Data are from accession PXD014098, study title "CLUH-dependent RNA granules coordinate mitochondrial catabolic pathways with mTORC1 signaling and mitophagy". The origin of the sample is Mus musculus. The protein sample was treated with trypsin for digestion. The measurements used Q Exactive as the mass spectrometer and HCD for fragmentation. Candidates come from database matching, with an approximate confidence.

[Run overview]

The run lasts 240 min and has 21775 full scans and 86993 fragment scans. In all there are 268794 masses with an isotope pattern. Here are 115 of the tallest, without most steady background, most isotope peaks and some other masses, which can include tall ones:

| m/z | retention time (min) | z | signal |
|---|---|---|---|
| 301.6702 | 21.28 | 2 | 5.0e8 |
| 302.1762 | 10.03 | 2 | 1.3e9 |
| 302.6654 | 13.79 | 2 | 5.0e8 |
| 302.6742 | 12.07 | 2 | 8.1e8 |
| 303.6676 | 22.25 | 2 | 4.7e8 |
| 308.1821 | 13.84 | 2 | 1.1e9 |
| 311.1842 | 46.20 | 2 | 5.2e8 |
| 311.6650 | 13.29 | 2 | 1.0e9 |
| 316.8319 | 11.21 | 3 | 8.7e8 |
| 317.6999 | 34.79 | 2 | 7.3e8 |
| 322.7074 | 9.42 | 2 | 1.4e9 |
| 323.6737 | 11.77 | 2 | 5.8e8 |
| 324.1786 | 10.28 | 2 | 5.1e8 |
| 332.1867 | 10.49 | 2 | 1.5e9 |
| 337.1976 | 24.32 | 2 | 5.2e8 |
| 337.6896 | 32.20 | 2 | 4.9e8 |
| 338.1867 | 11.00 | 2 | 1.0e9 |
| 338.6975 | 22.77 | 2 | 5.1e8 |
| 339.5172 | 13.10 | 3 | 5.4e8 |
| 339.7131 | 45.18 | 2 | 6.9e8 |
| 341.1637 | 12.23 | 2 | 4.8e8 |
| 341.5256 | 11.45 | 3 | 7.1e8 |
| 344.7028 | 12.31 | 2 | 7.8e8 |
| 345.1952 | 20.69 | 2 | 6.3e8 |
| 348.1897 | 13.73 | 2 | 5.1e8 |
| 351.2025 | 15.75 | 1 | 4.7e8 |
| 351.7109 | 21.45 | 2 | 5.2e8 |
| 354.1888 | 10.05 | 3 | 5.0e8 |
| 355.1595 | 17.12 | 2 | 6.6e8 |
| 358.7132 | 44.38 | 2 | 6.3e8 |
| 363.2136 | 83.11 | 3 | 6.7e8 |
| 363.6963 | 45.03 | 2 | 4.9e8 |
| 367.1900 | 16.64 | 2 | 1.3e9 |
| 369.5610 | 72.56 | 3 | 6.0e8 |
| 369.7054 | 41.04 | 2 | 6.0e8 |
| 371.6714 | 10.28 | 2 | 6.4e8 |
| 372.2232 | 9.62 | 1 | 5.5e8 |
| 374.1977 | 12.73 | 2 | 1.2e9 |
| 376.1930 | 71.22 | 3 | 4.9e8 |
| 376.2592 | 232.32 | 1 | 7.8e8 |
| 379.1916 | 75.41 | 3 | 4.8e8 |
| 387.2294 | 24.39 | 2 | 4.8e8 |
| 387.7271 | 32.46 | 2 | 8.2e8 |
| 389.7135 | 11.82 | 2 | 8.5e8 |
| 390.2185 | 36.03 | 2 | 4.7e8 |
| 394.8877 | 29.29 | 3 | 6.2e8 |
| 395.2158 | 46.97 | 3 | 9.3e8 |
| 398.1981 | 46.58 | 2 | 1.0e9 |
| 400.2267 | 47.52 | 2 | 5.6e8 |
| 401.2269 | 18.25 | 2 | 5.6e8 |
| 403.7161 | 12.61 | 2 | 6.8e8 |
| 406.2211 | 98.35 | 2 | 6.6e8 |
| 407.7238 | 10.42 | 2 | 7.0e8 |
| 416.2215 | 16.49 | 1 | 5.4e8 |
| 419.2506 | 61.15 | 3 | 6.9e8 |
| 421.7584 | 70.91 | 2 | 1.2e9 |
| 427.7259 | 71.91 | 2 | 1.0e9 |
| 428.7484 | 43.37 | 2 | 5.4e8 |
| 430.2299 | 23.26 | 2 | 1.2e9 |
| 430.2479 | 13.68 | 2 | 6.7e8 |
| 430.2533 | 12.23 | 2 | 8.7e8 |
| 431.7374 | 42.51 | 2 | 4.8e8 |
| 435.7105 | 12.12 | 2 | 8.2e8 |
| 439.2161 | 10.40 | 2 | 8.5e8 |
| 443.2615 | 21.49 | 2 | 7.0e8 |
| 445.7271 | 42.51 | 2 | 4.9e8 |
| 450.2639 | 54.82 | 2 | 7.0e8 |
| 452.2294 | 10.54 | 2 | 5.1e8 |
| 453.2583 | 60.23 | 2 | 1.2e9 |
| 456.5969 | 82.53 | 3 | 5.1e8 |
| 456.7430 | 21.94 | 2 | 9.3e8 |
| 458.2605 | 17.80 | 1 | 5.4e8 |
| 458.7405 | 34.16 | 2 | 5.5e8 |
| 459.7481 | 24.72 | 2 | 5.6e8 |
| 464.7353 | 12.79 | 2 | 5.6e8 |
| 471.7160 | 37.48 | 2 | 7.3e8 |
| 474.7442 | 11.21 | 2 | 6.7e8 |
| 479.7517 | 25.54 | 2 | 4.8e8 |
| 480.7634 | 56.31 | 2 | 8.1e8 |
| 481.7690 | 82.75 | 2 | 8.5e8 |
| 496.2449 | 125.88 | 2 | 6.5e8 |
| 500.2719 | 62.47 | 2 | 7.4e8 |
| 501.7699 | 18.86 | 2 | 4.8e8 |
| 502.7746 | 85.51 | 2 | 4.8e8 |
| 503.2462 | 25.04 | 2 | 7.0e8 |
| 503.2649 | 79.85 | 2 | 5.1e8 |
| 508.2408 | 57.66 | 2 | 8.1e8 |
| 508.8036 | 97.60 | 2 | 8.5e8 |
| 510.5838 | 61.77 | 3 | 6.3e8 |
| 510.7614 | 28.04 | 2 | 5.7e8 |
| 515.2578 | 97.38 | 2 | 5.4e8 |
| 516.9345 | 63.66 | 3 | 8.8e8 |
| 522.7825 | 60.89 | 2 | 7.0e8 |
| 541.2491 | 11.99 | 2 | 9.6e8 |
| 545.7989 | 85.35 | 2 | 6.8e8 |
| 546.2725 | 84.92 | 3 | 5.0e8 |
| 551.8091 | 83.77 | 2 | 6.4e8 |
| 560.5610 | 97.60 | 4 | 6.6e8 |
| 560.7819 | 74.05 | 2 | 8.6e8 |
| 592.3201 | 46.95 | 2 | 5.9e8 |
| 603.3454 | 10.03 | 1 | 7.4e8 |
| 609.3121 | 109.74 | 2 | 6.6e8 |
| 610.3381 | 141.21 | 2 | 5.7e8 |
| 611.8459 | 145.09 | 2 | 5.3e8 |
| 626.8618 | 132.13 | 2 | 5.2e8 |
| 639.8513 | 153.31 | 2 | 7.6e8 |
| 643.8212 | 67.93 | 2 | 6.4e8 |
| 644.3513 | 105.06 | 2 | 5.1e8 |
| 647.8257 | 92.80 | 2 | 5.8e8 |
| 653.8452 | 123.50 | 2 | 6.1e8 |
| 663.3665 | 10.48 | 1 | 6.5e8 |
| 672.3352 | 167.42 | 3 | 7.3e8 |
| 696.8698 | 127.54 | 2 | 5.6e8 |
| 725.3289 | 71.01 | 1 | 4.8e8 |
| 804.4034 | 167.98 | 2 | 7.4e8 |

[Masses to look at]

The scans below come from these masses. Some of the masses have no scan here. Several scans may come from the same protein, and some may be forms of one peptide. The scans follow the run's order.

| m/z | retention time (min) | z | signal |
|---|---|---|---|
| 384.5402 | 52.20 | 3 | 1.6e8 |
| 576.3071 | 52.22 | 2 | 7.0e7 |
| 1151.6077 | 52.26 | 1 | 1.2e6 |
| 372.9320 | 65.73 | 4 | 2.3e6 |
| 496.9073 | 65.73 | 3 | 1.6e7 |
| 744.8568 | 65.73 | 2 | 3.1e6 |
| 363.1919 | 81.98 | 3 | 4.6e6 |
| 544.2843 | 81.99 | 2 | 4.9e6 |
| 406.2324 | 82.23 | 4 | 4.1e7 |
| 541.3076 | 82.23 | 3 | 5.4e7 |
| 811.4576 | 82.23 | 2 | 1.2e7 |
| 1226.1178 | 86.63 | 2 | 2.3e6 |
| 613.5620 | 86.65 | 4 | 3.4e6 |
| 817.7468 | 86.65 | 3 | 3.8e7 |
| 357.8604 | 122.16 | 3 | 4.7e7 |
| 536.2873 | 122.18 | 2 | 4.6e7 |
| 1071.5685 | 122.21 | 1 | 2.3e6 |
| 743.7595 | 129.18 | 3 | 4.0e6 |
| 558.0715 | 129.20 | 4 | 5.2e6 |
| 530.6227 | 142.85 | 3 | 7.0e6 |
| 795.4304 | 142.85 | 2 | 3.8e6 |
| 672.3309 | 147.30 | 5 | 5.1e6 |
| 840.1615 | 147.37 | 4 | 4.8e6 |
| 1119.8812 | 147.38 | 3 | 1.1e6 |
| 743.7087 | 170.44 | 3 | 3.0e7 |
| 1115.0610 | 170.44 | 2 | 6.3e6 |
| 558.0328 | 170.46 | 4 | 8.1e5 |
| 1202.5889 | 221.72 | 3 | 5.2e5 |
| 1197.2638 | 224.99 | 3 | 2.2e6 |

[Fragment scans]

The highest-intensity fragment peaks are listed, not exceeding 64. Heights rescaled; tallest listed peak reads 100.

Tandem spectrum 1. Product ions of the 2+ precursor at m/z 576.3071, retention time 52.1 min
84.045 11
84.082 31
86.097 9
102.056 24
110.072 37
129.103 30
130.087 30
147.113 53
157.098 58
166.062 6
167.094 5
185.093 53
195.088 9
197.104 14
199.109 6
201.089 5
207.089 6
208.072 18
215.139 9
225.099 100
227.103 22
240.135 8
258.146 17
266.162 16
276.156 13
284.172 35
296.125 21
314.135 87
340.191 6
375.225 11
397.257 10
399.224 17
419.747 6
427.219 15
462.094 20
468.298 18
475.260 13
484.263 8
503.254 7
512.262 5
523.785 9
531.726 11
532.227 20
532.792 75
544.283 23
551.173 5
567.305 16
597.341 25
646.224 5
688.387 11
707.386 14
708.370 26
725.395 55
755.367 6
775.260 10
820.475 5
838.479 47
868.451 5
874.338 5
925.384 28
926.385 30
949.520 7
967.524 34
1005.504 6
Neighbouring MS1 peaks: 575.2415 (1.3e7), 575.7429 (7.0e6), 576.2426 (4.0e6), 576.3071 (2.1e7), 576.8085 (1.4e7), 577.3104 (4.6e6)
Sequence: SPEIQEALHK (prob. 99%)
Ions assigned:
m/z 84.045: imm. E-H2O
m/z 84.082: imm. K-NH3
m/z 86.097: imm. L/I
m/z 102.056: imm. E
m/z 110.072: imm. H
m/z 129.103: y1-H2O+
m/z 130.087: y1-NH3+
m/z 147.113: y1+
m/z 157.098: a2+
m/z 185.093: b2+
m/z 199.109: PE-CO internal
m/z 201.089: EA internal
m/z 227.103: PE internal
m/z 266.162: y2-H2O+
m/z 284.172: y2+
m/z 296.125: b3-H2O+
m/z 314.135: b3+
m/z 397.257: y3+
m/z 399.224: a4+
m/z 419.747: y7++
m/z 427.219: b4+
m/z 468.298: y4+
m/z 475.260: y8-H2O++
m/z 484.263: y8++
m/z 503.254: b9++
m/z 523.785: y9-H2O++
m/z 532.792: y9++
m/z 567.305: p-H2O++
m/z 597.341: y5+
m/z 707.386: y6-H2O+
m/z 708.370: y6-NH3+
m/z 725.395: y6+
m/z 820.475: y7-H2O+
m/z 838.479: y7+
m/z 868.451: b8+
m/z 949.520: y8-H2O+
m/z 967.524: y8+
m/z 1005.504: b9+

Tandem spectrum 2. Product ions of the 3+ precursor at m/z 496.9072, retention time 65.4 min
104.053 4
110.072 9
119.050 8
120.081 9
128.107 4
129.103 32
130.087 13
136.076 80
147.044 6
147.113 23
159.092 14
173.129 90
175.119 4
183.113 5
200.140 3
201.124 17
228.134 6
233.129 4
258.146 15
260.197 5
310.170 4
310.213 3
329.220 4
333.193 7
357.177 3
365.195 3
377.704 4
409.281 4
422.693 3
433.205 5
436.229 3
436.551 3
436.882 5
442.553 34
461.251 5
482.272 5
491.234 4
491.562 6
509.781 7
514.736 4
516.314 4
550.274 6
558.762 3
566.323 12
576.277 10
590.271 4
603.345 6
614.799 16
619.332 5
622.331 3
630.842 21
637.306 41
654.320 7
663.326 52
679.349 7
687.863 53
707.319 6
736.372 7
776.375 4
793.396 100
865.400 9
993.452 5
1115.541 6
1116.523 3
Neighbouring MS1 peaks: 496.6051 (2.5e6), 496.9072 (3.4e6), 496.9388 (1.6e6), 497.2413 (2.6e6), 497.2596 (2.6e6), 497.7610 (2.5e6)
Sequence: YPIRDHMDQWK (prob. 99%)
Ions assigned:
m/z 104.053: imm. M
m/z 110.072: imm. H
m/z 129.103: y1-H2O+
m/z 130.087: y1-NH3+
m/z 136.076: imm. Y
m/z 147.113: y1+
m/z 159.092: imm. W
m/z 233.129: a2+
m/z 333.193: y2+
m/z 422.693: y6++
m/z 442.553: y10+++
m/z 461.251: y3+
m/z 482.272: PIRD internal
m/z 491.234: p-NH3+++
m/z 514.736: b8++
m/z 576.277: y4+
m/z 614.799: y9++
m/z 619.332: PIRDH internal
m/z 654.320: y10-H2O++
m/z 663.326: y10++
m/z 707.319: y5+

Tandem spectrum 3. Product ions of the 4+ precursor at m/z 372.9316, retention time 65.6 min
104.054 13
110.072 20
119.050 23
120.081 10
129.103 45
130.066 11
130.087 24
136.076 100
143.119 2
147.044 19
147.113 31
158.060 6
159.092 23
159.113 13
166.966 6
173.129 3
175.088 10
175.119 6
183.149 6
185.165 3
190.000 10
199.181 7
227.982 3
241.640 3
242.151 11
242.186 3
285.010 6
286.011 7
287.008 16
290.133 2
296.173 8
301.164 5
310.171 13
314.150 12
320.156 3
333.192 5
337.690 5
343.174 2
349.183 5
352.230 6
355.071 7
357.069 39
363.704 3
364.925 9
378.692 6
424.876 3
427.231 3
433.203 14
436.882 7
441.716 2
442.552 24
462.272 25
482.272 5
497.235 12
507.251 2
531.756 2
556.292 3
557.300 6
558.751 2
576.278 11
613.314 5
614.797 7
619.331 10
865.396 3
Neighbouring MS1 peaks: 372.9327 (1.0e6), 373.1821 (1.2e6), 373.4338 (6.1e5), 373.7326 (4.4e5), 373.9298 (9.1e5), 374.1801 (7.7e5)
The same neutral mass as scan 2, at another charge and at about the same time. Shared peaks include scan 2's y1+, y2+, y4+, y9++ and y10+++.
Sequence: YPIRDHMDQWK (prob. 98%)
Ions assigned:
m/z 104.054: imm. M
m/z 110.072: imm. H
m/z 129.103: y1-H2O+
m/z 130.087: y1-NH3+
m/z 136.076: imm. Y
m/z 147.113: y1+
m/z 159.092: imm. W
m/z 333.192: y2+
m/z 442.552: y10+++
m/z 482.272: PIRD internal
m/z 576.278: y4+
m/z 614.797: y9++
m/z 619.331: PIRDH internal

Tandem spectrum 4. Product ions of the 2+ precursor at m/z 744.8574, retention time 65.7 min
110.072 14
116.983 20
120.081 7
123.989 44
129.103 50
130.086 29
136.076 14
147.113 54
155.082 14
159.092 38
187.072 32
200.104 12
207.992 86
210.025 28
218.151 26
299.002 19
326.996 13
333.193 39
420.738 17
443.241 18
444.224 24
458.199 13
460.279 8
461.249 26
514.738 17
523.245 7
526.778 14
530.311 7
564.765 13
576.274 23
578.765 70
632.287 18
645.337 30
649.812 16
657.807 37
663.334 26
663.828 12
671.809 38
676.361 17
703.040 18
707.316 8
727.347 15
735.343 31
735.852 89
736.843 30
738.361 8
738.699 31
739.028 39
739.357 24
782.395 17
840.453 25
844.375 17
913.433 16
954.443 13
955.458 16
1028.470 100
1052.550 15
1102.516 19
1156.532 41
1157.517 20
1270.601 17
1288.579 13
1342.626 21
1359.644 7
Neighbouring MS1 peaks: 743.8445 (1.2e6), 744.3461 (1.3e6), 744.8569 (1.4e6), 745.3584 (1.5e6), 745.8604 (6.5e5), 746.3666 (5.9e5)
The same neutral mass as scan 2, at another charge and at about the same time. Shared peaks include that scan's b8++, y1+, y2+, y3+, y4+, y5+ and y10++.
Sequence: YPIRDHMDQWK (prob. 99%)
Ions assigned:
m/z 110.072: imm. H
m/z 129.103: y1-H2O+
m/z 130.086: y1-NH3+
m/z 136.076: imm. Y
m/z 147.113: y1+
m/z 159.092: imm. W
m/z 333.193: y2+
m/z 443.241: y3-H2O+
m/z 444.224: y3-NH3+
m/z 461.249: y3+
m/z 514.738: b8++
m/z 530.311: b4+
m/z 576.274: y4+
m/z 578.765: b9++
m/z 645.337: b5+
m/z 663.334: y10++
m/z 671.809: b10++
m/z 707.316: y5+
m/z 735.852: p-H2O++
m/z 782.395: b6+
m/z 844.375: y6+
m/z 913.433: b7+
m/z 1028.470: b8+
m/z 1156.532: b9+
m/z 1342.626: b10+

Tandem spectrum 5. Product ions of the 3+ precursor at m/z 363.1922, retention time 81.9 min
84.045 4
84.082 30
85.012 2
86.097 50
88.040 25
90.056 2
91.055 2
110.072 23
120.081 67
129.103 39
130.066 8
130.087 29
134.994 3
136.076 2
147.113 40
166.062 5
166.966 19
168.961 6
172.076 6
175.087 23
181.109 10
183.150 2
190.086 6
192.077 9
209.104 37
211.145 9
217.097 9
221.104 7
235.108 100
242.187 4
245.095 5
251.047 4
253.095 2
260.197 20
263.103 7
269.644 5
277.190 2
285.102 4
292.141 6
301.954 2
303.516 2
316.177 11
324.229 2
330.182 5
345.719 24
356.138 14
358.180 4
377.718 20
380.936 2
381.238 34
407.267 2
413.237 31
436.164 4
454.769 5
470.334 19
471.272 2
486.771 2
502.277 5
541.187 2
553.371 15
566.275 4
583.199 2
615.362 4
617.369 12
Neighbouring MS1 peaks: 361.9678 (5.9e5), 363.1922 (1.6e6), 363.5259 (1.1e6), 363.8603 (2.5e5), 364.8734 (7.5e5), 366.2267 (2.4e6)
Sequence: DFAHM[+15.9949]PLLK (prob. 99%)
Ions assigned:
m/z 84.082: imm. K-NH3
m/z 86.097: imm. L/I
m/z 88.040: a1+
m/z 110.072: imm. H
m/z 120.081: imm. F
m/z 129.103: y1-H2O+
m/z 130.087: y1-NH3+
m/z 147.113: y1+
m/z 181.109: AH-CO internal
m/z 183.150: PL-CO internal
m/z 209.104: AH internal
m/z 211.145: PL internal
m/z 235.108: a2+
m/z 242.187: y2-H2O+
m/z 245.095: b2-H2O+
m/z 260.197: y2+
m/z 263.103: b2+
m/z 285.102: HM[+15.9949] internal
m/z 324.229: PLL internal
m/z 345.719: y6-CH4SO++
m/z 356.138: AHM[+15.9949] internal
m/z 358.180: M[+15.9949]PL internal
m/z 377.718: y6++
m/z 381.238: y7-CH4SO++
m/z 413.237: y7++
m/z 454.769: y8-CH4SO++
m/z 470.334: y4+
m/z 486.771: y8++
m/z 553.371: y5-CH4SO+
m/z 617.369: y5+

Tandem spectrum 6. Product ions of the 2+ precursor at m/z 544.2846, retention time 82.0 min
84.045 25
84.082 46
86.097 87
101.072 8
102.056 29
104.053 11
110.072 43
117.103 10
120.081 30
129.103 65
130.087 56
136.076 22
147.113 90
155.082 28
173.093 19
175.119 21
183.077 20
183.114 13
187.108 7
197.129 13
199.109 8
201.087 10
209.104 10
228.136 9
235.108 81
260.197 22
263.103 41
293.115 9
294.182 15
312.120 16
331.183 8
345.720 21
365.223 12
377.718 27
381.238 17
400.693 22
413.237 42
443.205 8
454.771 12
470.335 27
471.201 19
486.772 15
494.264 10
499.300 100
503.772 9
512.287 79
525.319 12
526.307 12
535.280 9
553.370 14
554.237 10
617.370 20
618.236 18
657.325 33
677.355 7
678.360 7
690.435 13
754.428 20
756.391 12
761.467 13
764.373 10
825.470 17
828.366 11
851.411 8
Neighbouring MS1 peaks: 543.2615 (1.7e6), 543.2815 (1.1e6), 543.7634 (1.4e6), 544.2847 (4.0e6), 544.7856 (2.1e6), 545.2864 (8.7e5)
The same neutral mass as scan 5, at another charge and at about the same time. Recurring here: scan 5's b2+, y1+, y2+, y4+, y5+, y6++, y7++ and y8++.
Sequence: DFAHM[+15.9949]PLLK (prob. 99%)
Ions assigned:
m/z 84.082: imm. K-NH3
m/z 86.097: imm. L/I
m/z 104.053: imm. M
m/z 110.072: imm. H
m/z 120.081: imm. F
m/z 129.103: y1-H2O+
m/z 130.087: y1-NH3+
m/z 147.113: y1+
m/z 209.104: AH internal
m/z 235.108: a2+
m/z 260.197: y2+
m/z 263.103: b2+
m/z 345.720: y6-CH4SO++
m/z 377.718: y6++
m/z 381.238: y7-CH4SO++
m/z 413.237: y7++
m/z 443.205: a4+
m/z 454.771: y8-CH4SO++
m/z 470.335: y4+
m/z 471.201: b4+
m/z 486.772: y8++
m/z 512.287: p-CH4SO++
m/z 535.280: p-H2O++
m/z 553.370: y5-CH4SO+
m/z 554.237: b5-CH4SO+
m/z 617.370: y5+
m/z 618.236: b5+
m/z 690.435: y6-CH4SO+
m/z 754.428: y6+
m/z 761.467: y7-CH4SO+
m/z 764.373: b7-CH4SO+
m/z 825.470: y7+
m/z 828.366: b7+

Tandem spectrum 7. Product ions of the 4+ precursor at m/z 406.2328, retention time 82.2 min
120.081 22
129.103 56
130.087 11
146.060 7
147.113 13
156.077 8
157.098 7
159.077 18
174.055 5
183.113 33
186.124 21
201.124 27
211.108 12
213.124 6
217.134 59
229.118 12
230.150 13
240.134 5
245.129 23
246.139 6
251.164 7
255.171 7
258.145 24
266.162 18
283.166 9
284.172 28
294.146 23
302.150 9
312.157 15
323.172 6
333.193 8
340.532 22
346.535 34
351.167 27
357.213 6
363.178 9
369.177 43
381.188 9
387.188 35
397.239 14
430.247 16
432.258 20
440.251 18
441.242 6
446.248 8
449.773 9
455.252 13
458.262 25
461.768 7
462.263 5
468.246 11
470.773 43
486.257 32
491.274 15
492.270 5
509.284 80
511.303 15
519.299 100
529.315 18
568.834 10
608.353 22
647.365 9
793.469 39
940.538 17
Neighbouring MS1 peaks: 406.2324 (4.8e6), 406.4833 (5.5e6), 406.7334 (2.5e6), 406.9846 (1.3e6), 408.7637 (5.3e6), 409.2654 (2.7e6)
Sequence: EVTGVVPFGKVPQHK (prob. 99%)
Ions assigned:
m/z 120.081: imm. F
m/z 129.103: y1-H2O+
m/z 130.087: y1-NH3+
m/z 147.113: y1+
m/z 157.098: GV internal
m/z 159.077: TG internal
m/z 186.124: GK internal
m/z 201.124: a2+
m/z 211.108: b2-H2O+
m/z 217.134: PF-CO internal
m/z 229.118: b2+
m/z 240.134: VTG-H2O internal
m/z 245.129: PF internal
m/z 258.145: VTG internal
m/z 266.162: y2-H2O+
m/z 284.172: y2+
m/z 302.150: PFG internal
m/z 312.157: b3-H2O+
m/z 333.193: FGK internal
m/z 346.535: y9+++
m/z 357.213: VTGV internal
m/z 363.178: PQH internal
m/z 369.177: b4-H2O+
m/z 387.188: b4+
m/z 397.239: y7++
m/z 430.247: PFGK internal
m/z 458.262: a5+
m/z 462.263: y8-NH3++
m/z 468.246: b5-H2O+
m/z 470.773: y8++
m/z 486.257: b5+
m/z 491.274: y4-H2O+
m/z 509.284: y4+
m/z 519.299: y9++
m/z 529.315: PFGKV internal
m/z 568.834: y10++
m/z 608.353: y5+
m/z 793.469: y7+
m/z 940.538: y8+

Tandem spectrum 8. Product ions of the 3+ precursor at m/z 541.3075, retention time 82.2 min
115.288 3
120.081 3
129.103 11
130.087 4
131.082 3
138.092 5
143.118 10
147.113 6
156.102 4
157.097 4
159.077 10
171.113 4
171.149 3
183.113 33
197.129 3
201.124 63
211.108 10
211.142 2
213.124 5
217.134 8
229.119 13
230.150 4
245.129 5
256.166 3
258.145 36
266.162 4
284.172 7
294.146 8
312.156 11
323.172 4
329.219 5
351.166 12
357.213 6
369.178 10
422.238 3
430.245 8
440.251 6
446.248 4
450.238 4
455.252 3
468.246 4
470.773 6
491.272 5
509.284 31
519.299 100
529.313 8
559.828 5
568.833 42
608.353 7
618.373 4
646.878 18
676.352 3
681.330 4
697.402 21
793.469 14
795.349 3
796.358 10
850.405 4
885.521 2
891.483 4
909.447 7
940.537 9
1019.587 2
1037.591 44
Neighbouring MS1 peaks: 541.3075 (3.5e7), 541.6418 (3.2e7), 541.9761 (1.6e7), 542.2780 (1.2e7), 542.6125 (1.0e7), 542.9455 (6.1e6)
The same neutral mass as scan 7, at another charge and at about the same time. Shared peaks include that scan's y2+, y4+, y5+, y7+, y8+, y8++, y9++ and y10++.
Sequence: EVTGVVPFGKVPQHK (prob. 99%)
Ions assigned:
m/z 120.081: imm. F
m/z 129.103: y1-H2O+
m/z 130.087: y1-NH3+
m/z 131.082: TG-CO internal
m/z 147.113: y1+
m/z 157.097: GV internal
m/z 159.077: TG internal
m/z 197.129: VP internal
m/z 201.124: a2+
m/z 211.108: b2-H2O+
m/z 217.134: PF-CO internal
m/z 229.119: b2+
m/z 245.129: PF internal
m/z 256.166: GVV internal
m/z 258.145: VTG internal
m/z 266.162: y2-H2O+
m/z 284.172: y2+
m/z 312.156: b3-H2O+
m/z 357.213: VTGV internal
m/z 369.178: b4-H2O+
m/z 430.245: PFGK internal
m/z 468.246: b5-H2O+
m/z 470.773: y8++
m/z 491.272: y4-H2O+
m/z 509.284: y4+
m/z 519.299: y9++
m/z 529.313: PFGKV internal
m/z 568.833: y10++
m/z 608.353: y5+
m/z 618.373: y11++
m/z 646.878: y12++
m/z 697.402: y13++
m/z 793.469: y7+
m/z 940.537: y8+
m/z 1037.591: y9+

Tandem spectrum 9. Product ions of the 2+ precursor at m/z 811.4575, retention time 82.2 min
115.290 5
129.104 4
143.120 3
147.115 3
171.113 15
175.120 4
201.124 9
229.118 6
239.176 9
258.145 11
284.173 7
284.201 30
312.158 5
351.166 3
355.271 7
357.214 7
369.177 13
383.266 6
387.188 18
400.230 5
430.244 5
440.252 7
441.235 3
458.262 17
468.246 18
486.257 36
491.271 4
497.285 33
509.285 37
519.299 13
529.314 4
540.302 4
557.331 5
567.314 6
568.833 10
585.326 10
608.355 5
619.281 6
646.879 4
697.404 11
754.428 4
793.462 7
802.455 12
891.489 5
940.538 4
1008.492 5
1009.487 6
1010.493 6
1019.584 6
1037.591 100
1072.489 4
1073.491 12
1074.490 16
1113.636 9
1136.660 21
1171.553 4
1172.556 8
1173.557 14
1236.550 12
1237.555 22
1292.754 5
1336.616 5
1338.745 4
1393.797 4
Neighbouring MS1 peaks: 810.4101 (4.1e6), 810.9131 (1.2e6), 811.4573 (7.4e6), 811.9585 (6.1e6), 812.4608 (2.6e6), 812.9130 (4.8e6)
Same neutral mass as scan 8, at another charge and at about the same time. Shared peaks include scan 8's y5+, y7+, y8+, y9+, y9++, y10++, y12++ and y13++.
Sequence: EVTGVVPFGKVPQHK (prob. 99%)
Ions assigned:
m/z 147.115: y1+
m/z 201.124: a2+
m/z 229.118: b2+
m/z 258.145: VTG internal
m/z 284.173: y2+
m/z 312.158: b3-H2O+
m/z 357.214: VTGV internal
m/z 369.177: b4-H2O+
m/z 387.188: b4+
m/z 430.244: PFGK internal
m/z 458.262: a5+
m/z 468.246: b5-H2O+
m/z 486.257: b5+
m/z 491.271: y4-H2O+
m/z 509.285: y4+
m/z 519.299: y9++
m/z 529.314: PFGKV internal
m/z 557.331: a6+
m/z 567.314: b6-H2O+
m/z 568.833: y10++
m/z 585.326: b6+
m/z 608.355: y5+
m/z 646.879: y12++
m/z 697.404: y13++
m/z 793.462: y7+
m/z 802.455: p-H2O++
m/z 940.538: y8+
m/z 1037.591: y9+
m/z 1113.636: b11+
m/z 1136.660: y10+
m/z 1292.754: y12+
m/z 1338.745: b13+
m/z 1393.797: y13+

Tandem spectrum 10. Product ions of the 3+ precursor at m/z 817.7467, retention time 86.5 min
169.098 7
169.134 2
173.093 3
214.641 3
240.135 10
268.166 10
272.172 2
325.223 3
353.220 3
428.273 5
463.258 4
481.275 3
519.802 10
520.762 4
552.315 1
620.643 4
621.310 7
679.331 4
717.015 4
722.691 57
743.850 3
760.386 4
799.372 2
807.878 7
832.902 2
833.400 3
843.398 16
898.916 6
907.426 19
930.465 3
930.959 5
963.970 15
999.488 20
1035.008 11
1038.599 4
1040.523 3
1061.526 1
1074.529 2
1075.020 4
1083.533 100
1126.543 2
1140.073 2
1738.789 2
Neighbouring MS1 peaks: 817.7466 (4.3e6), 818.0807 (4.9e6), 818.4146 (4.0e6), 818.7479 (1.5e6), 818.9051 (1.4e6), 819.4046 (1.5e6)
Sequence: ATIPAALQAQESTEGPGTGQDRPR (prob. 99%)
Ions assigned:
m/z 169.098: PA internal
m/z 173.093: b2+
m/z 214.641: y3++
m/z 240.135: PAA internal
m/z 268.166: b3-H2O+
m/z 272.172: y2+
m/z 353.220: IPAA internal
m/z 428.273: y3+
m/z 481.275: PAALQ internal
m/z 520.762: y10++
m/z 552.315: PAALQA internal
m/z 679.331: y13++
m/z 722.691: y21+++
m/z 743.850: y14++
m/z 760.386: y22+++
m/z 799.372: y15-NH3++
m/z 807.878: y15++
m/z 843.398: y16++
m/z 898.916: y17-NH3++
m/z 907.426: y17++
m/z 963.970: y18++
m/z 999.488: y19++
m/z 1035.008: y20++
m/z 1040.523: y10+
m/z 1074.529: y21-H2O++
m/z 1075.020: y21-NH3++
m/z 1083.533: y21++
m/z 1140.073: y22++

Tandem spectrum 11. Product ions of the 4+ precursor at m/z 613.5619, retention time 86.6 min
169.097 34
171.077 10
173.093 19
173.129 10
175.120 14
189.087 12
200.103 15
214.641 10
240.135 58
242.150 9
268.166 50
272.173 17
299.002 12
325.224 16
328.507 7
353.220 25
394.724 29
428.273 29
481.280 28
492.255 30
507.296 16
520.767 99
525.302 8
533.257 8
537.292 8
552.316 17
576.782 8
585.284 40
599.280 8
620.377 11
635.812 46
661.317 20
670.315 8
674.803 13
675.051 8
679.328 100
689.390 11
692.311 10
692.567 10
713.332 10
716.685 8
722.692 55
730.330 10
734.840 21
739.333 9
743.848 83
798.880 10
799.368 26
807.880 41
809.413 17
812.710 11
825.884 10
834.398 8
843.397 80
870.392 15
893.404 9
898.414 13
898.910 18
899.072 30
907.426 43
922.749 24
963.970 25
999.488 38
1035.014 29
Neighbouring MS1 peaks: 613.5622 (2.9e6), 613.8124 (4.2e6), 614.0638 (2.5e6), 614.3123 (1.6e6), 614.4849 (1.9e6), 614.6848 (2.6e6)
Same neutral mass as scan 10, in a different charge state and at about the same time. Recurring here: scan 10's y14++, y15++, y16++, y17++, y18++, y19++, y20++ and y21+++.
Sequence: ATIPAALQAQESTEGPGTGQDRPR (prob. 99%)
Ions assigned:
m/z 169.097: PA internal
m/z 171.077: ST-H2O internal
m/z 173.093: b2+
m/z 175.120: y1+
m/z 189.087: ST internal
m/z 200.103: QA internal
m/z 214.641: y3++
m/z 240.135: PAA internal
m/z 242.150: LQ internal
m/z 268.166: b3-H2O+
m/z 272.173: y2+
m/z 328.507: y9+++
m/z 353.220: IPAA internal
m/z 428.273: y3+
m/z 481.280: PAALQ internal
m/z 492.255: y9++
m/z 507.296: b6-H2O+
m/z 520.767: y10++
m/z 525.302: b6+
m/z 552.316: PAALQA internal
m/z 585.284: y11++
m/z 620.377: b7-H2O+
m/z 635.812: y12++
m/z 679.328: y13++
m/z 722.692: y21+++
m/z 734.840: y14-H2O++
m/z 743.848: y14++
m/z 798.880: y15-H2O++
m/z 799.368: y15-NH3++
m/z 807.880: y15++
m/z 834.398: y16-H2O++
m/z 843.397: y16++
m/z 898.414: y17-H2O++
m/z 898.910: y17-NH3++
m/z 907.426: y17++
m/z 963.970: y18++
m/z 999.488: y19++
m/z 1035.014: y20++

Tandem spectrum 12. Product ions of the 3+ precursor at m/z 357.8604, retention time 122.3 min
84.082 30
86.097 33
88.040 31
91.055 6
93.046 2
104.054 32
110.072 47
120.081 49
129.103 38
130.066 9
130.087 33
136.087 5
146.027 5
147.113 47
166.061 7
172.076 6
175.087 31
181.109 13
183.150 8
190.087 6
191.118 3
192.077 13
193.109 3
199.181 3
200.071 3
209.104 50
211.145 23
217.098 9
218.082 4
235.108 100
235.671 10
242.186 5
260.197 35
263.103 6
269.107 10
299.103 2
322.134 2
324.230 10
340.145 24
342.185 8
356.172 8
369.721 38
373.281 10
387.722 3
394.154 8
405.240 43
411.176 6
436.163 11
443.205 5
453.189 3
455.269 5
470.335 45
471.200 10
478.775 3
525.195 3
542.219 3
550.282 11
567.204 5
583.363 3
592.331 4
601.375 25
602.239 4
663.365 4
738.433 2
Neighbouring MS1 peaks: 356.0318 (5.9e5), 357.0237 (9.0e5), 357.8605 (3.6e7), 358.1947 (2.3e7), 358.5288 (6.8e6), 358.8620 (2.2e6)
Against scan 6, the neutral mass is about 16.00 Da lighter. The peaks in common include that scan's b2+, b4+, y1+, y2+ and y4+. Moved by the same mass, divided by the ion's charge: that scan's b5+ to 602.239, y5+ to 601.375, y6+ to 738.433, y6++ to 369.721, y7++ to 405.240.
Sequence: DFAHMPLLK (prob. 99%)
Ions assigned:
m/z 84.082: imm. K-NH3
m/z 86.097: imm. L/I
m/z 88.040: a1+
m/z 104.054: imm. M
m/z 110.072: imm. H
m/z 120.081: imm. F
m/z 129.103: y1-H2O+
m/z 130.087: y1-NH3+
m/z 147.113: y1+
m/z 181.109: AH-CO internal
m/z 183.150: PL-CO internal
m/z 209.104: AH internal
m/z 211.145: PL internal
m/z 235.108: a2+
m/z 235.671: y4++
m/z 242.186: y2-H2O+
m/z 260.197: y2+
m/z 263.103: b2+
m/z 269.107: HM internal
m/z 324.230: PLL internal
m/z 340.145: AHM internal
m/z 342.185: MPL internal
m/z 356.172: FAH internal
m/z 369.721: y6++
m/z 373.281: y3+
m/z 405.240: y7++
m/z 443.205: a4+
m/z 453.189: b4-H2O+
m/z 455.269: MPLL internal
m/z 470.335: y4+
m/z 471.200: b4+
m/z 478.775: y8++
m/z 601.375: y5+
m/z 602.239: b5+
m/z 738.433: y6+

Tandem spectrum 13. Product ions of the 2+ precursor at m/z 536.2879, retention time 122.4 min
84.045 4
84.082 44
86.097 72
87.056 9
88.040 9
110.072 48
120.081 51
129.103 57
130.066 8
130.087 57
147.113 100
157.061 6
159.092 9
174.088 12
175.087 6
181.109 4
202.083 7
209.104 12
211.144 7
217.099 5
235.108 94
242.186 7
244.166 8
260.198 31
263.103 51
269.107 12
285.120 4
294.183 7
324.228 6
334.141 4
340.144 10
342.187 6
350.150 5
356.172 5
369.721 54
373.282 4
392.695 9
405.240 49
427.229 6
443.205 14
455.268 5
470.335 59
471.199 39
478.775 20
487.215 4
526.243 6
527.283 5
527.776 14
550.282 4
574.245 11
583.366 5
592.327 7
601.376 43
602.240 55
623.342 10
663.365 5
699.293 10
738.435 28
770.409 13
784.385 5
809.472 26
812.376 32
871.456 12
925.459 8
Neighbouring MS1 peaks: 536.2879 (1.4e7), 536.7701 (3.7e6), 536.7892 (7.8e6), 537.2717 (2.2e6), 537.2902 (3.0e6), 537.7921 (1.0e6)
Same neutral mass as scan 12, at another charge and at about the same time. The peaks in common include scan 12's y2+, y3+, y4+, y5+, y6+, y6++, y7++ and y8++.
Sequence: DFAHMPLLK (prob. 99%)
Ions assigned:
m/z 84.082: imm. K-NH3
m/z 86.097: imm. L/I
m/z 88.040: a1+
m/z 110.072: imm. H
m/z 120.081: imm. F
m/z 129.103: y1-H2O+
m/z 130.087: y1-NH3+
m/z 147.113: y1+
m/z 181.109: AH-CO internal
m/z 209.104: AH internal
m/z 211.144: PL internal
m/z 235.108: a2+
m/z 242.186: y2-H2O+
m/z 260.198: y2+
m/z 263.103: b2+
m/z 269.107: HM internal
m/z 324.228: PLL internal
m/z 334.141: b3+
m/z 340.144: AHM internal
m/z 342.187: MPL internal
m/z 350.150: b6++
m/z 356.172: FAH internal
m/z 369.721: y6++
m/z 373.282: y3+
m/z 405.240: y7++
m/z 443.205: a4+
m/z 455.268: MPLL internal
m/z 470.335: y4+
m/z 471.199: b4+
m/z 478.775: y8++
m/z 487.215: FAHM internal
m/z 527.283: p-H2O++
m/z 527.776: p-NH3++
m/z 574.245: a5+
m/z 601.376: y5+
m/z 602.240: b5+
m/z 699.293: b6+
m/z 738.435: y6+
m/z 784.385: a7+
m/z 809.472: y7+
m/z 812.376: b7+
m/z 925.459: b8+

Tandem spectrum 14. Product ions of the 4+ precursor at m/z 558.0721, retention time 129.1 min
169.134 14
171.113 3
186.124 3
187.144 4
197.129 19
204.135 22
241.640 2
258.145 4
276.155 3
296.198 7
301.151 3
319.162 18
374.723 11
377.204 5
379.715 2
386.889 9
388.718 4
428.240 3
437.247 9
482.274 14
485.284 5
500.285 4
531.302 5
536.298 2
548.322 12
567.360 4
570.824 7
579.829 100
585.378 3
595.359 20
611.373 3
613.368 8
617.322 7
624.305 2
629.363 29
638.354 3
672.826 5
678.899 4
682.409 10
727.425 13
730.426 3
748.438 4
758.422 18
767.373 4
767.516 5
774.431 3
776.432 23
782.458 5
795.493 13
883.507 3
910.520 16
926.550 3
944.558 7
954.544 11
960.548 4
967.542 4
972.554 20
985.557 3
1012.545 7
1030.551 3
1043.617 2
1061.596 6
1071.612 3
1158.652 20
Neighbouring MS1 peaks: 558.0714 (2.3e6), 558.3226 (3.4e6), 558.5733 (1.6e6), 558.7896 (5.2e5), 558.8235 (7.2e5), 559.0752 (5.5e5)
Sequence: ETLRLYPVVPTNSRIITEK (prob. 99%)
Ions assigned:
m/z 169.134: PV-CO internal
m/z 197.129: PV internal
m/z 241.640: b4-H2O++
m/z 258.145: y2-H2O+
m/z 276.155: y2+
m/z 296.198: PVV internal
m/z 377.204: y3+
m/z 379.715: b6-H2O++
m/z 386.889: y10+++
m/z 388.718: b6++
m/z 428.240: b7-H2O++
m/z 437.247: b7++
m/z 482.274: b4-H2O+
m/z 485.284: y13+++
m/z 500.285: b4+
m/z 531.302: y9++
m/z 570.824: y10-H2O++
m/z 579.829: y10++
m/z 595.359: b5-H2O+
m/z 613.368: b5+
m/z 629.363: y11++
m/z 678.899: y12++
m/z 727.425: y13++
m/z 748.438: a6+
m/z 758.422: b6-H2O+
m/z 776.432: b6+
m/z 944.558: a8+
m/z 954.544: b8-H2O+
m/z 960.548: y8+
m/z 972.554: b8+
m/z 1061.596: y9+
m/z 1071.612: b9+
m/z 1158.652: y10+

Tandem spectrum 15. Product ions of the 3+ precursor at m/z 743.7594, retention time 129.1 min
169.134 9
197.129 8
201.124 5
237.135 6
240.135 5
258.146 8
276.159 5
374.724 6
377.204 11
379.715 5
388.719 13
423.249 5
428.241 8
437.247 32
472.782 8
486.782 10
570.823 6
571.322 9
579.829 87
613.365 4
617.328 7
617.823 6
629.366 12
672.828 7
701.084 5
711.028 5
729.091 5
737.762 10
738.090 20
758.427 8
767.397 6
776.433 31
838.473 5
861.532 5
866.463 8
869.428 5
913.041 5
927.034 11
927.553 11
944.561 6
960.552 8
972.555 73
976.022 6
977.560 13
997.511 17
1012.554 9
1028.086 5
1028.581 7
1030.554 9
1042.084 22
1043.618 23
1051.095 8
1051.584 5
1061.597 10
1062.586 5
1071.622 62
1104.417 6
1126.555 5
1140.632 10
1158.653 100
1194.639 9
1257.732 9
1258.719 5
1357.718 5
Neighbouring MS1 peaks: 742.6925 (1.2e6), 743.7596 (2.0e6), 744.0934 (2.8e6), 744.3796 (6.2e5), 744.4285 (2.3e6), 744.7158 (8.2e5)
Same neutral mass as scan 14, in a different charge state and at about the same time. Recurring here: scan 14's b9+, y2+, y3+, y8+, y9+, y10+, y10++ and y11++.
Sequence: ETLRLYPVVPTNSRIITEK (prob. 99%)
Ions assigned:
m/z 169.134: PV-CO internal
m/z 197.129: PV internal
m/z 237.135: y4-NH3++
m/z 258.146: y2-H2O+
m/z 276.159: y2+
m/z 377.204: y3+
m/z 379.715: b6-H2O++
m/z 388.719: b6++
m/z 428.241: b7-H2O++
m/z 437.247: b7++
m/z 486.782: b8++
m/z 570.823: y10-H2O++
m/z 571.322: y10-NH3++
m/z 579.829: y10++
m/z 613.365: b5+
m/z 629.366: y11++
m/z 737.762: p-H2O+++
m/z 738.090: p-NH3+++
m/z 758.427: b6-H2O+
m/z 776.433: b6+
m/z 927.034: b16++
m/z 944.561: a8+
m/z 960.552: y8+
m/z 972.555: b8+
m/z 977.560: b17++
m/z 1042.084: b18++
m/z 1061.597: y9+
m/z 1071.622: b9+
m/z 1140.632: y10-H2O+
m/z 1158.653: y10+
m/z 1257.732: y11+

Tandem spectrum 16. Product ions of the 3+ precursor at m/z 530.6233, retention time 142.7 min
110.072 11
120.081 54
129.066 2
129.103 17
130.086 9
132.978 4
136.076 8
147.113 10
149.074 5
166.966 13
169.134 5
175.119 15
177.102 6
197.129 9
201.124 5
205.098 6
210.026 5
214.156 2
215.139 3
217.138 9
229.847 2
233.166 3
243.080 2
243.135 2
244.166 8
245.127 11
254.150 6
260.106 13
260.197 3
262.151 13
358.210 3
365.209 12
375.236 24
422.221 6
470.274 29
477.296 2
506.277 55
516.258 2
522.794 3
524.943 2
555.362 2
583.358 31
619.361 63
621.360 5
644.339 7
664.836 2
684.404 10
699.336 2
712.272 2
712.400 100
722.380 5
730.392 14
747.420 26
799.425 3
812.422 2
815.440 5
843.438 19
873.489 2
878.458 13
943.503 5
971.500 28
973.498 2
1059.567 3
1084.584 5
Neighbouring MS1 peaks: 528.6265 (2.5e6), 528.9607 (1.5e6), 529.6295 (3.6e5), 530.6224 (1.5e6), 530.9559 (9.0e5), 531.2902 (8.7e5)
Sequence: RIAELEMQLMLSR (prob. 99%)
Ions assigned:
m/z 175.119: y1+
m/z 201.124: LS internal
m/z 215.139: EL-CO internal
m/z 243.135: EL internal
m/z 245.127: y2-NH3+
m/z 260.106: MQ internal
m/z 262.151: y2+
m/z 358.210: y3-NH3+
m/z 365.209: y6-H2O++
m/z 375.236: y3+
m/z 422.221: b7++
m/z 470.274: b4+
m/z 506.277: y4+
m/z 524.943: p-NH3+++
m/z 555.362: a5+
m/z 583.358: b5+
m/z 619.361: y5+
m/z 684.404: a6+
m/z 712.400: b6+
m/z 730.392: y6-NH3+
m/z 747.420: y6+
m/z 815.440: a7+
m/z 843.438: b7+
m/z 878.458: y7+
m/z 943.503: a8+
m/z 971.500: b8+
m/z 1084.584: b9+

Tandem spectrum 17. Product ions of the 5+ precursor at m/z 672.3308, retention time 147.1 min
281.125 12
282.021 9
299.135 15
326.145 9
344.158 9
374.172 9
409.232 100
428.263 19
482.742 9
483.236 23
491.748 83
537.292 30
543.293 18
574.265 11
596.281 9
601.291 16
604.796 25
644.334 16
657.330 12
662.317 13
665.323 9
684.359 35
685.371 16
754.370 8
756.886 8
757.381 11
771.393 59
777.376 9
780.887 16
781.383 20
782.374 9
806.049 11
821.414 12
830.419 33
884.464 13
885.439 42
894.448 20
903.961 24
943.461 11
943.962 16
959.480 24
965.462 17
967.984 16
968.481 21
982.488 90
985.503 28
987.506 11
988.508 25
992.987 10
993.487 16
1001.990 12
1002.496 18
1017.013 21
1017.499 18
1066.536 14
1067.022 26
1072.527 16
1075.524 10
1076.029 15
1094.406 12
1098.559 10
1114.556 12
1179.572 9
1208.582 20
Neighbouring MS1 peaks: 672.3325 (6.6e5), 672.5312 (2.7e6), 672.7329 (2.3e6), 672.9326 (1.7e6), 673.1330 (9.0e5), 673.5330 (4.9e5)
Sequence: NTQFVLC[+57.0215]HYVVSRDPSVFPEPNSFQPHR (prob. 90%)
Ions assigned:
m/z 281.125: PNS-H2O internal
m/z 299.135: PNS internal
m/z 326.145: b3-H2O+
m/z 344.158: b3+
m/z 374.172: FPE internal
m/z 409.232: y3+
m/z 482.742: y8-H2O++
m/z 483.236: y8-NH3++
m/z 491.748: y8++
m/z 537.292: y4+
m/z 574.265: PNSFQ internal
m/z 596.281: y10-NH3++
m/z 604.796: y10++
m/z 657.330: PSVFPE internal
m/z 684.359: y5+
m/z 685.371: b6-H2O+
m/z 754.370: y6-NH3+
m/z 771.393: y6+
m/z 885.439: y7+
m/z 943.461: b16-H2O++
m/z 943.962: b16-H2O++ 13C
m/z 965.462: y8-NH3+
m/z 982.488: y8+
m/z 992.987: b17-H2O++
m/z 993.487: b17-NH3++
m/z 1001.990: b17++
m/z 1002.496: b17++ 13C
m/z 1066.536: b18-H2O++
m/z 1067.022: b18-NH3++
m/z 1075.524: b18++
m/z 1076.029: b18++ 13C
m/z 1208.582: y10+

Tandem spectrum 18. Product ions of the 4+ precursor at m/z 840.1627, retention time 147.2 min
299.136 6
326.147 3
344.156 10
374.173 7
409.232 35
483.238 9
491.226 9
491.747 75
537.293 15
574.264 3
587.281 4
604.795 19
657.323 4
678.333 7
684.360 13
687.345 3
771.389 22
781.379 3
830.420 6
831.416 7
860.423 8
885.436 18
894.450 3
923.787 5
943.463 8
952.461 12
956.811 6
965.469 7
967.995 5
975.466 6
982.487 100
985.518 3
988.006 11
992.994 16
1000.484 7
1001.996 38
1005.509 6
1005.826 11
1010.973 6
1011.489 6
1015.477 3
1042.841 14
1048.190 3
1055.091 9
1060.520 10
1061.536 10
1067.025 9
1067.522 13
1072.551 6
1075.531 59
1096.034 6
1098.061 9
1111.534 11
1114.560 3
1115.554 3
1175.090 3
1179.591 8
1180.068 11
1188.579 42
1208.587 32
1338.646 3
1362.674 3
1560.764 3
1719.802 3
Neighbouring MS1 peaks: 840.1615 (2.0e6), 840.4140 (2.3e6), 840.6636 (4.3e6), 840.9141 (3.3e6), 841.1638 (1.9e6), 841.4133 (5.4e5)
The same neutral mass as scan 17, at another charge and at about the same time. The peaks in common include that scan's y4+, y5+, y6+, y7+, y8+, y8++, y10+ and y10++.
Sequence: NTQFVLC[+57.0215]HYVVSRDPSVFPEPNSFQPHR (prob. 99%)
Ions assigned:
m/z 299.136: PNS internal
m/z 326.147: b3-H2O+
m/z 344.156: b3+
m/z 374.173: FPE internal
m/z 409.232: y3+
m/z 483.238: y8-NH3++
m/z 491.226: b4+
m/z 491.747: y8++
m/z 537.293: y4+
m/z 574.264: PNSFQ internal
m/z 604.795: y10++
m/z 657.323: PSVFPE internal
m/z 678.333: y11++
m/z 684.360: y5+
m/z 771.389: y6+
m/z 860.423: b14++
m/z 885.436: y7+
m/z 943.463: b16-H2O++
m/z 952.461: b16++
m/z 965.469: y8-NH3+
m/z 982.487: y8+
m/z 992.994: b17-H2O++
m/z 1000.484: b8+
m/z 1001.996: b17++
m/z 1005.509: y25+++
m/z 1048.190: y26+++
m/z 1067.025: b18-NH3++
m/z 1067.522: b18-NH3++ 13C
m/z 1075.531: b18++
m/z 1098.061: y19++
m/z 1111.534: y9+
m/z 1115.554: b19-NH3++
m/z 1179.591: y20++
m/z 1180.068: b20-NH3++
m/z 1188.579: b20++
m/z 1208.587: y10+
m/z 1338.646: y11-NH3+

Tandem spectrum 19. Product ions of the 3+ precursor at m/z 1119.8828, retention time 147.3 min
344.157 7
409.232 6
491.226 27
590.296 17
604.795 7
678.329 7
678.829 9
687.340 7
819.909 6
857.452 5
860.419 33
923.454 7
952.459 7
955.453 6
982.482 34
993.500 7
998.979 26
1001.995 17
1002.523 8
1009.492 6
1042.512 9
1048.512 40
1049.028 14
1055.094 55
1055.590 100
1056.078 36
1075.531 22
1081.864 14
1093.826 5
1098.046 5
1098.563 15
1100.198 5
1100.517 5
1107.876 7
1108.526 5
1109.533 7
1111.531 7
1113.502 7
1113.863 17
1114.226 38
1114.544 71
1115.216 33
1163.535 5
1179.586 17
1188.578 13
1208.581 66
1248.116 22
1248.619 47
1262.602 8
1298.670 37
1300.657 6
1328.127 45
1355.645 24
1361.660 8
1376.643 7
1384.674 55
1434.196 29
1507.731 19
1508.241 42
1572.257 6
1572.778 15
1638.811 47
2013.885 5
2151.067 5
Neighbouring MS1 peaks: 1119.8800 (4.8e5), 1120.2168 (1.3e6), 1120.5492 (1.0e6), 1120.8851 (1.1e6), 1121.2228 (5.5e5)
Same neutral mass as scan 18, in a different charge state and at about the same time. The peaks in common include that scan's y3+, y8+, y9+, y10+, y10++, y11++, y19++ and y20++.
Sequence: NTQFVLC[+57.0215]HYVVSRDPSVFPEPNSFQPHR (prob. 99%)
Ions assigned:
m/z 344.157: b3+
m/z 409.232: y3+
m/z 491.226: b4+
m/z 590.296: b5+
m/z 604.795: y10++
m/z 678.329: y11++
m/z 678.829: y11++ 13C
m/z 819.909: y14++
m/z 860.419: b14++
m/z 952.459: b16++
m/z 982.482: y8+
m/z 998.979: y17++
m/z 1001.995: b17++
m/z 1048.512: y18++
m/z 1075.531: b18++
m/z 1081.864: y27+++
m/z 1098.046: y19++
m/z 1111.531: y9+
m/z 1113.863: p-H2O+++
m/z 1163.535: b9+
m/z 1179.586: y20++
m/z 1188.578: b20++
m/z 1208.581: y10+
m/z 1248.116: y21++
m/z 1248.619: y21++ 13C
m/z 1262.602: b10+
m/z 1328.127: y22++
m/z 1355.645: y11+
m/z 1361.660: b11+
m/z 1384.674: y23++
m/z 1434.196: y24++
m/z 1507.731: y25++
m/z 1508.241: y25++ 13C
m/z 1638.811: y14+

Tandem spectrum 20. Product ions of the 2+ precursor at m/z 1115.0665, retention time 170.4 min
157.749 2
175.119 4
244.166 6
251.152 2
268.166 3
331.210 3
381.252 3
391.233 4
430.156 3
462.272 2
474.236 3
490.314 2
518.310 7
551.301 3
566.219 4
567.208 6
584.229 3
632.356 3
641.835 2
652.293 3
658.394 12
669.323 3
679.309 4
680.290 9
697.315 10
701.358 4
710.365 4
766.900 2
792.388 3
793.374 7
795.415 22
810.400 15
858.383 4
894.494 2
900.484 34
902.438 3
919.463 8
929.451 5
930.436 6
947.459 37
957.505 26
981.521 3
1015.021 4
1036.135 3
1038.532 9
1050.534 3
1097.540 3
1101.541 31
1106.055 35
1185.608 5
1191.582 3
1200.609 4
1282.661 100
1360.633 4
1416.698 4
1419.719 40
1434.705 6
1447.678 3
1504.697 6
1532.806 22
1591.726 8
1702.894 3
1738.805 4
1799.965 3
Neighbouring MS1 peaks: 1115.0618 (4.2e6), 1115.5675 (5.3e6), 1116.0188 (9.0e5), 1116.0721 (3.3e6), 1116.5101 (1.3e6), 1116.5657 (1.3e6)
Sequence: EADNPGILHPFGSVPFGYGVR (prob. 90%)
Ions assigned:
m/z 175.119: y1+
m/z 251.152: LH internal
m/z 268.166: PGI internal
m/z 331.210: y3+
m/z 381.252: PGIL internal
m/z 430.156: b4+
m/z 518.310: PGILH internal
m/z 551.301: y5+
m/z 566.219: b6-H2O+
m/z 567.208: b6-NH3+
m/z 584.229: b6+
m/z 641.835: y12++
m/z 669.323: a7+
m/z 679.309: b7-H2O+
m/z 680.290: b7-NH3+
m/z 697.315: b7+
m/z 701.358: y13-H2O++
m/z 710.365: y13++
m/z 766.900: y14++
m/z 792.388: b8-H2O+
m/z 793.374: b8-NH3+
m/z 795.415: y7+
m/z 810.400: b8+
m/z 894.494: y8+
m/z 900.484: y17++
m/z 919.463: a9+
m/z 929.451: b9-H2O+
m/z 930.436: b9-NH3+
m/z 947.459: b9+
m/z 957.505: y18++
m/z 981.521: y9+
m/z 1015.021: y19++
m/z 1038.532: y10+
m/z 1050.534: y20++
m/z 1106.055: p-H2O++
m/z 1185.608: y11+
m/z 1191.582: b11+
m/z 1282.661: y12+
m/z 1416.698: b14-H2O+
m/z 1419.719: y13+
m/z 1434.705: b14+
m/z 1532.806: y14+
m/z 1702.894: y16+
m/z 1799.965: y17+
Likely interfering peptide: AVSSFFSGSC[+57.0215]VPC[+57.0215]ADPVAFPK, charge 2, m/z 1115.52; its peaks: y2+ 244.166, y3+ 391.233, y4+ 462.272, y6+ 658.394, y10+ 1101.541, y11+ 1200.609, y12+ 1360.633, y13+ 1447.678, y14+ 1504.697, y15+ 1591.726, y16+ 1738.805

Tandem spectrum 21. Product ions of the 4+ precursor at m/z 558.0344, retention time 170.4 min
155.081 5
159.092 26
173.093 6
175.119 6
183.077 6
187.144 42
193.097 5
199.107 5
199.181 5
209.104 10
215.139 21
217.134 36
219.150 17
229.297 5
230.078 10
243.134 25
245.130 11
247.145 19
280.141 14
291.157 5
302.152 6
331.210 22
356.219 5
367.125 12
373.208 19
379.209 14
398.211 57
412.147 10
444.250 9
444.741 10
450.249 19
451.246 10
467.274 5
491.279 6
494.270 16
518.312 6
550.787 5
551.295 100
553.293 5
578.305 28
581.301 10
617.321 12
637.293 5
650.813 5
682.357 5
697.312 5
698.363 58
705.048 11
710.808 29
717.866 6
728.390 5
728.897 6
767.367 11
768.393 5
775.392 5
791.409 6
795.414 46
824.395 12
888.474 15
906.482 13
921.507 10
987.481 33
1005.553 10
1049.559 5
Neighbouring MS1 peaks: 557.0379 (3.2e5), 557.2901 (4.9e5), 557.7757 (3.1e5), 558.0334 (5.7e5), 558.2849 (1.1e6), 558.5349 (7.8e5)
Same neutral mass as scan 20, in a different charge state and at about the same time. The peaks in common include scan 20's b7+, y1+, y3+, y5+ and y7+.
Sequence: EADNPGILHPFGSVPFGYGVR (prob. 90%)
Ions assigned:
m/z 173.093: a2+
m/z 175.119: y1+
m/z 183.077: b2-H2O+
m/z 302.152: PFG internal
m/z 331.210: y3+
m/z 398.211: y7++
m/z 412.147: b4-H2O+
m/z 494.270: y4+
m/z 518.312: PGILH internal
m/z 551.295: y5+
m/z 697.312: b7+
m/z 698.363: y6+
m/z 795.414: y7+

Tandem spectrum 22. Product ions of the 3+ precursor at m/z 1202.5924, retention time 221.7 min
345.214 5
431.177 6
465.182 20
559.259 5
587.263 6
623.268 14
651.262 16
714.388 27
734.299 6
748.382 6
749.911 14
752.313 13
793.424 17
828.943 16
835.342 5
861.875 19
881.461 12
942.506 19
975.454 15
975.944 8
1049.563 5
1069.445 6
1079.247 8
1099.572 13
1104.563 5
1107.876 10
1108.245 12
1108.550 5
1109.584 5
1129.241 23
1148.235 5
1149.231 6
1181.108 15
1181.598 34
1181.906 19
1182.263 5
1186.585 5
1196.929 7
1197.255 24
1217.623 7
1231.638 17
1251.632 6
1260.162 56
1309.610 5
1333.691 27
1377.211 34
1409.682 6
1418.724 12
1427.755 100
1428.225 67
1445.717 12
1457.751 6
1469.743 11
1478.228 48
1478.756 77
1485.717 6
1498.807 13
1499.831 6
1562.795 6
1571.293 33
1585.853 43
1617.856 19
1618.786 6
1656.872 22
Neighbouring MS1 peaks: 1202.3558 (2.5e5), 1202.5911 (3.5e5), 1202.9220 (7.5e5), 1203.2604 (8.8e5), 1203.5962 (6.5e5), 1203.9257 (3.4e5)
Sequence: YGPM[+15.9949]WTTSFGTYTNVNLASAPLLEQVMRQEGK (prob. 99%)
Ions assigned:
m/z 431.177: PM[+15.9949]W internal
m/z 465.182: b4+
m/z 587.263: b5-CH4SO+
m/z 623.268: a5+
m/z 651.262: b5+
m/z 714.388: y12++
m/z 734.299: b6-H2O+
m/z 748.382: y6+
m/z 749.911: y13++
m/z 752.313: b6+
m/z 793.424: y14++
m/z 828.943: y15++
m/z 835.342: b7-H2O+
m/z 942.506: y17++
m/z 1069.445: b9-H2O+
m/z 1099.572: y20++
m/z 1104.563: y9+
m/z 1148.235: y31+++
m/z 1181.108: y21++
m/z 1196.929: p-NH3+++
m/z 1197.255: p-NH3+++ 13C
m/z 1217.623: y10+
m/z 1231.638: y22++
m/z 1251.632: y23-NH3++
m/z 1260.162: y23++
m/z 1333.691: y24++
m/z 1377.211: y25++
m/z 1418.724: y26-H2O++
m/z 1427.755: y12+
m/z 1469.743: y27-NH3++
m/z 1478.228: y27++
m/z 1498.807: y13+
m/z 1562.795: y28-NH3++
m/z 1571.293: y28++
m/z 1585.853: y14+
m/z 1656.872: y15+

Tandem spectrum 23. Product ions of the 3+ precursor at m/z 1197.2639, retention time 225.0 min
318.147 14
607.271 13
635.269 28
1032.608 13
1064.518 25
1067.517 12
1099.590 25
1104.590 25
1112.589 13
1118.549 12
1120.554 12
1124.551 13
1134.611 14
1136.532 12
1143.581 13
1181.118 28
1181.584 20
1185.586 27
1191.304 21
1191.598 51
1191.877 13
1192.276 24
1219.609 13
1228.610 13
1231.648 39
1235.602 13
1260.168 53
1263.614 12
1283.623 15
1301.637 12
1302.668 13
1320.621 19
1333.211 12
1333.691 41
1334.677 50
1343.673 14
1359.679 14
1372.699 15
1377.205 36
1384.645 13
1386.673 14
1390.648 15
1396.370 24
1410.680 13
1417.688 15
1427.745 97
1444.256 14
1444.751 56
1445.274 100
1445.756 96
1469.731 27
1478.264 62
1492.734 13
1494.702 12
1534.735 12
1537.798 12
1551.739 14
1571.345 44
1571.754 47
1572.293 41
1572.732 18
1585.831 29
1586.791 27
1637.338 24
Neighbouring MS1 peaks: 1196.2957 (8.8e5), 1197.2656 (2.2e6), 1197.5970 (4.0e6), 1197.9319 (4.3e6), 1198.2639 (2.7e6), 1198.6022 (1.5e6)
Relative to scan 22, the neutral mass is about 15.99 Da lighter. Shared peaks include that scan's y14+, y20++, y21++, y22++, y23++, y24++ and y25++. Shifted by that mass: that scan's b5+ to 635.269.
Sequence: YGPMWTTSFGTYTNVNLASAPLLEQVMRQEGK (prob. 90%)
Ions assigned:
m/z 318.147: b3+
m/z 607.271: a5+
m/z 635.269: b5+
m/z 1099.590: y20++
m/z 1181.118: y21++
m/z 1231.648: y22++
m/z 1260.168: y23++
m/z 1333.691: y24++
m/z 1377.205: y25++
m/z 1427.745: y26++
m/z 1469.731: y27-NH3++
m/z 1478.264: y27++
m/z 1585.831: y14+

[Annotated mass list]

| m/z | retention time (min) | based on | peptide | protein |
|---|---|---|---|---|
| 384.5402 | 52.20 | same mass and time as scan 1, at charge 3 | SPEIQEALHK | Cyp27a1 |
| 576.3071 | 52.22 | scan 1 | SPEIQEALHK | Cyp27a1 |
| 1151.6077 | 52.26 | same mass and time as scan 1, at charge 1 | SPEIQEALHK | Cyp27a1 |
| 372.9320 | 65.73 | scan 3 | YPIRDHMDQWK | Cyp27a1 |
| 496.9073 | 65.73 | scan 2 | YPIRDHMDQWK | Cyp27a1 |
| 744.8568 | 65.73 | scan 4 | YPIRDHMDQWK | Cyp27a1 |
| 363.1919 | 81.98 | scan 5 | DFAHM[+15.9949]PLLK | Cyp27a1 |
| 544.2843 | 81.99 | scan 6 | DFAHM[+15.9949]PLLK | Cyp27a1 |
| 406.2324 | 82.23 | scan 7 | EVTGVVPFGKVPQHK | Cyp27a1 |
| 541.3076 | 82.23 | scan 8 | EVTGVVPFGKVPQHK | Cyp27a1 |
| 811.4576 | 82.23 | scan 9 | EVTGVVPFGKVPQHK | Cyp27a1 |
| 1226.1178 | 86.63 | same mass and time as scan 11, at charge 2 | ATIPAALQAQESTEGPGTGQDRPR | Cyp27a1 |
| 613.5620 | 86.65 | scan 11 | ATIPAALQAQESTEGPGTGQDRPR | Cyp27a1 |
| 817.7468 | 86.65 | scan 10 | ATIPAALQAQESTEGPGTGQDRPR | Cyp27a1 |
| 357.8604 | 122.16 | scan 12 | DFAHMPLLK | Cyp27a1 |
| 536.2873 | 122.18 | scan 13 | DFAHMPLLK | Cyp27a1 |
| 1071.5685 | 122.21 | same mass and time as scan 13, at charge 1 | DFAHMPLLK | Cyp27a1 |
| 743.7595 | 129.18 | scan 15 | ETLRLYPVVPTNSRIITEK | Cyp27a1 |
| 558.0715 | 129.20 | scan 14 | ETLRLYPVVPTNSRIITEK | Cyp27a1 |
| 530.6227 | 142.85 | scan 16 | RIAELEMQLMLSR | Cyp27a1 |
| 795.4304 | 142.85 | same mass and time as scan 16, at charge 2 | RIAELEMQLMLSR | Cyp27a1 |
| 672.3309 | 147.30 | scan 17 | NTQFVLC[+57.0215]HYVVSRDPSVFPEPNSFQPHR | Cyp27a1 |
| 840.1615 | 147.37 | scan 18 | NTQFVLC[+57.0215]HYVVSRDPSVFPEPNSFQPHR | Cyp27a1 |
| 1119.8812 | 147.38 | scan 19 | NTQFVLC[+57.0215]HYVVSRDPSVFPEPNSFQPHR | Cyp27a1 |
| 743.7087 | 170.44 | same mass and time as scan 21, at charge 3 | EADNPGILHPFGSVPFGYGVR | Cyp27a1 |
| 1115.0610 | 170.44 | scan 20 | EADNPGILHPFGSVPFGYGVR | Cyp27a1 |
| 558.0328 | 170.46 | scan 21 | EADNPGILHPFGSVPFGYGVR | Cyp27a1 |
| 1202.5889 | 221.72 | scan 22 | YGPM[+15.9949]WTTSFGTYTNVNLASAPLLEQVMRQEGK | Cyp27a1 |
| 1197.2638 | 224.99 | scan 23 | YGPMWTTSFGTYTNVNLASAPLLEQVMRQEGK | Cyp27a1 |

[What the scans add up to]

- Scans 1, 2, 3, 4, 5, 6, 7, 8, 9, 10, 11, 12, 13, 14, 15, 16, 17, 18, 19, 20, 21, 22 and 23: 10 peptides of Sterol 26-hydroxylase, mitochondrial (Cyp27a1, Q9DBG1). These scans cover residues 32-55, 94-136, 356-389, 394-412, 424-451, 457-477 and 483-495 of its 533 residues.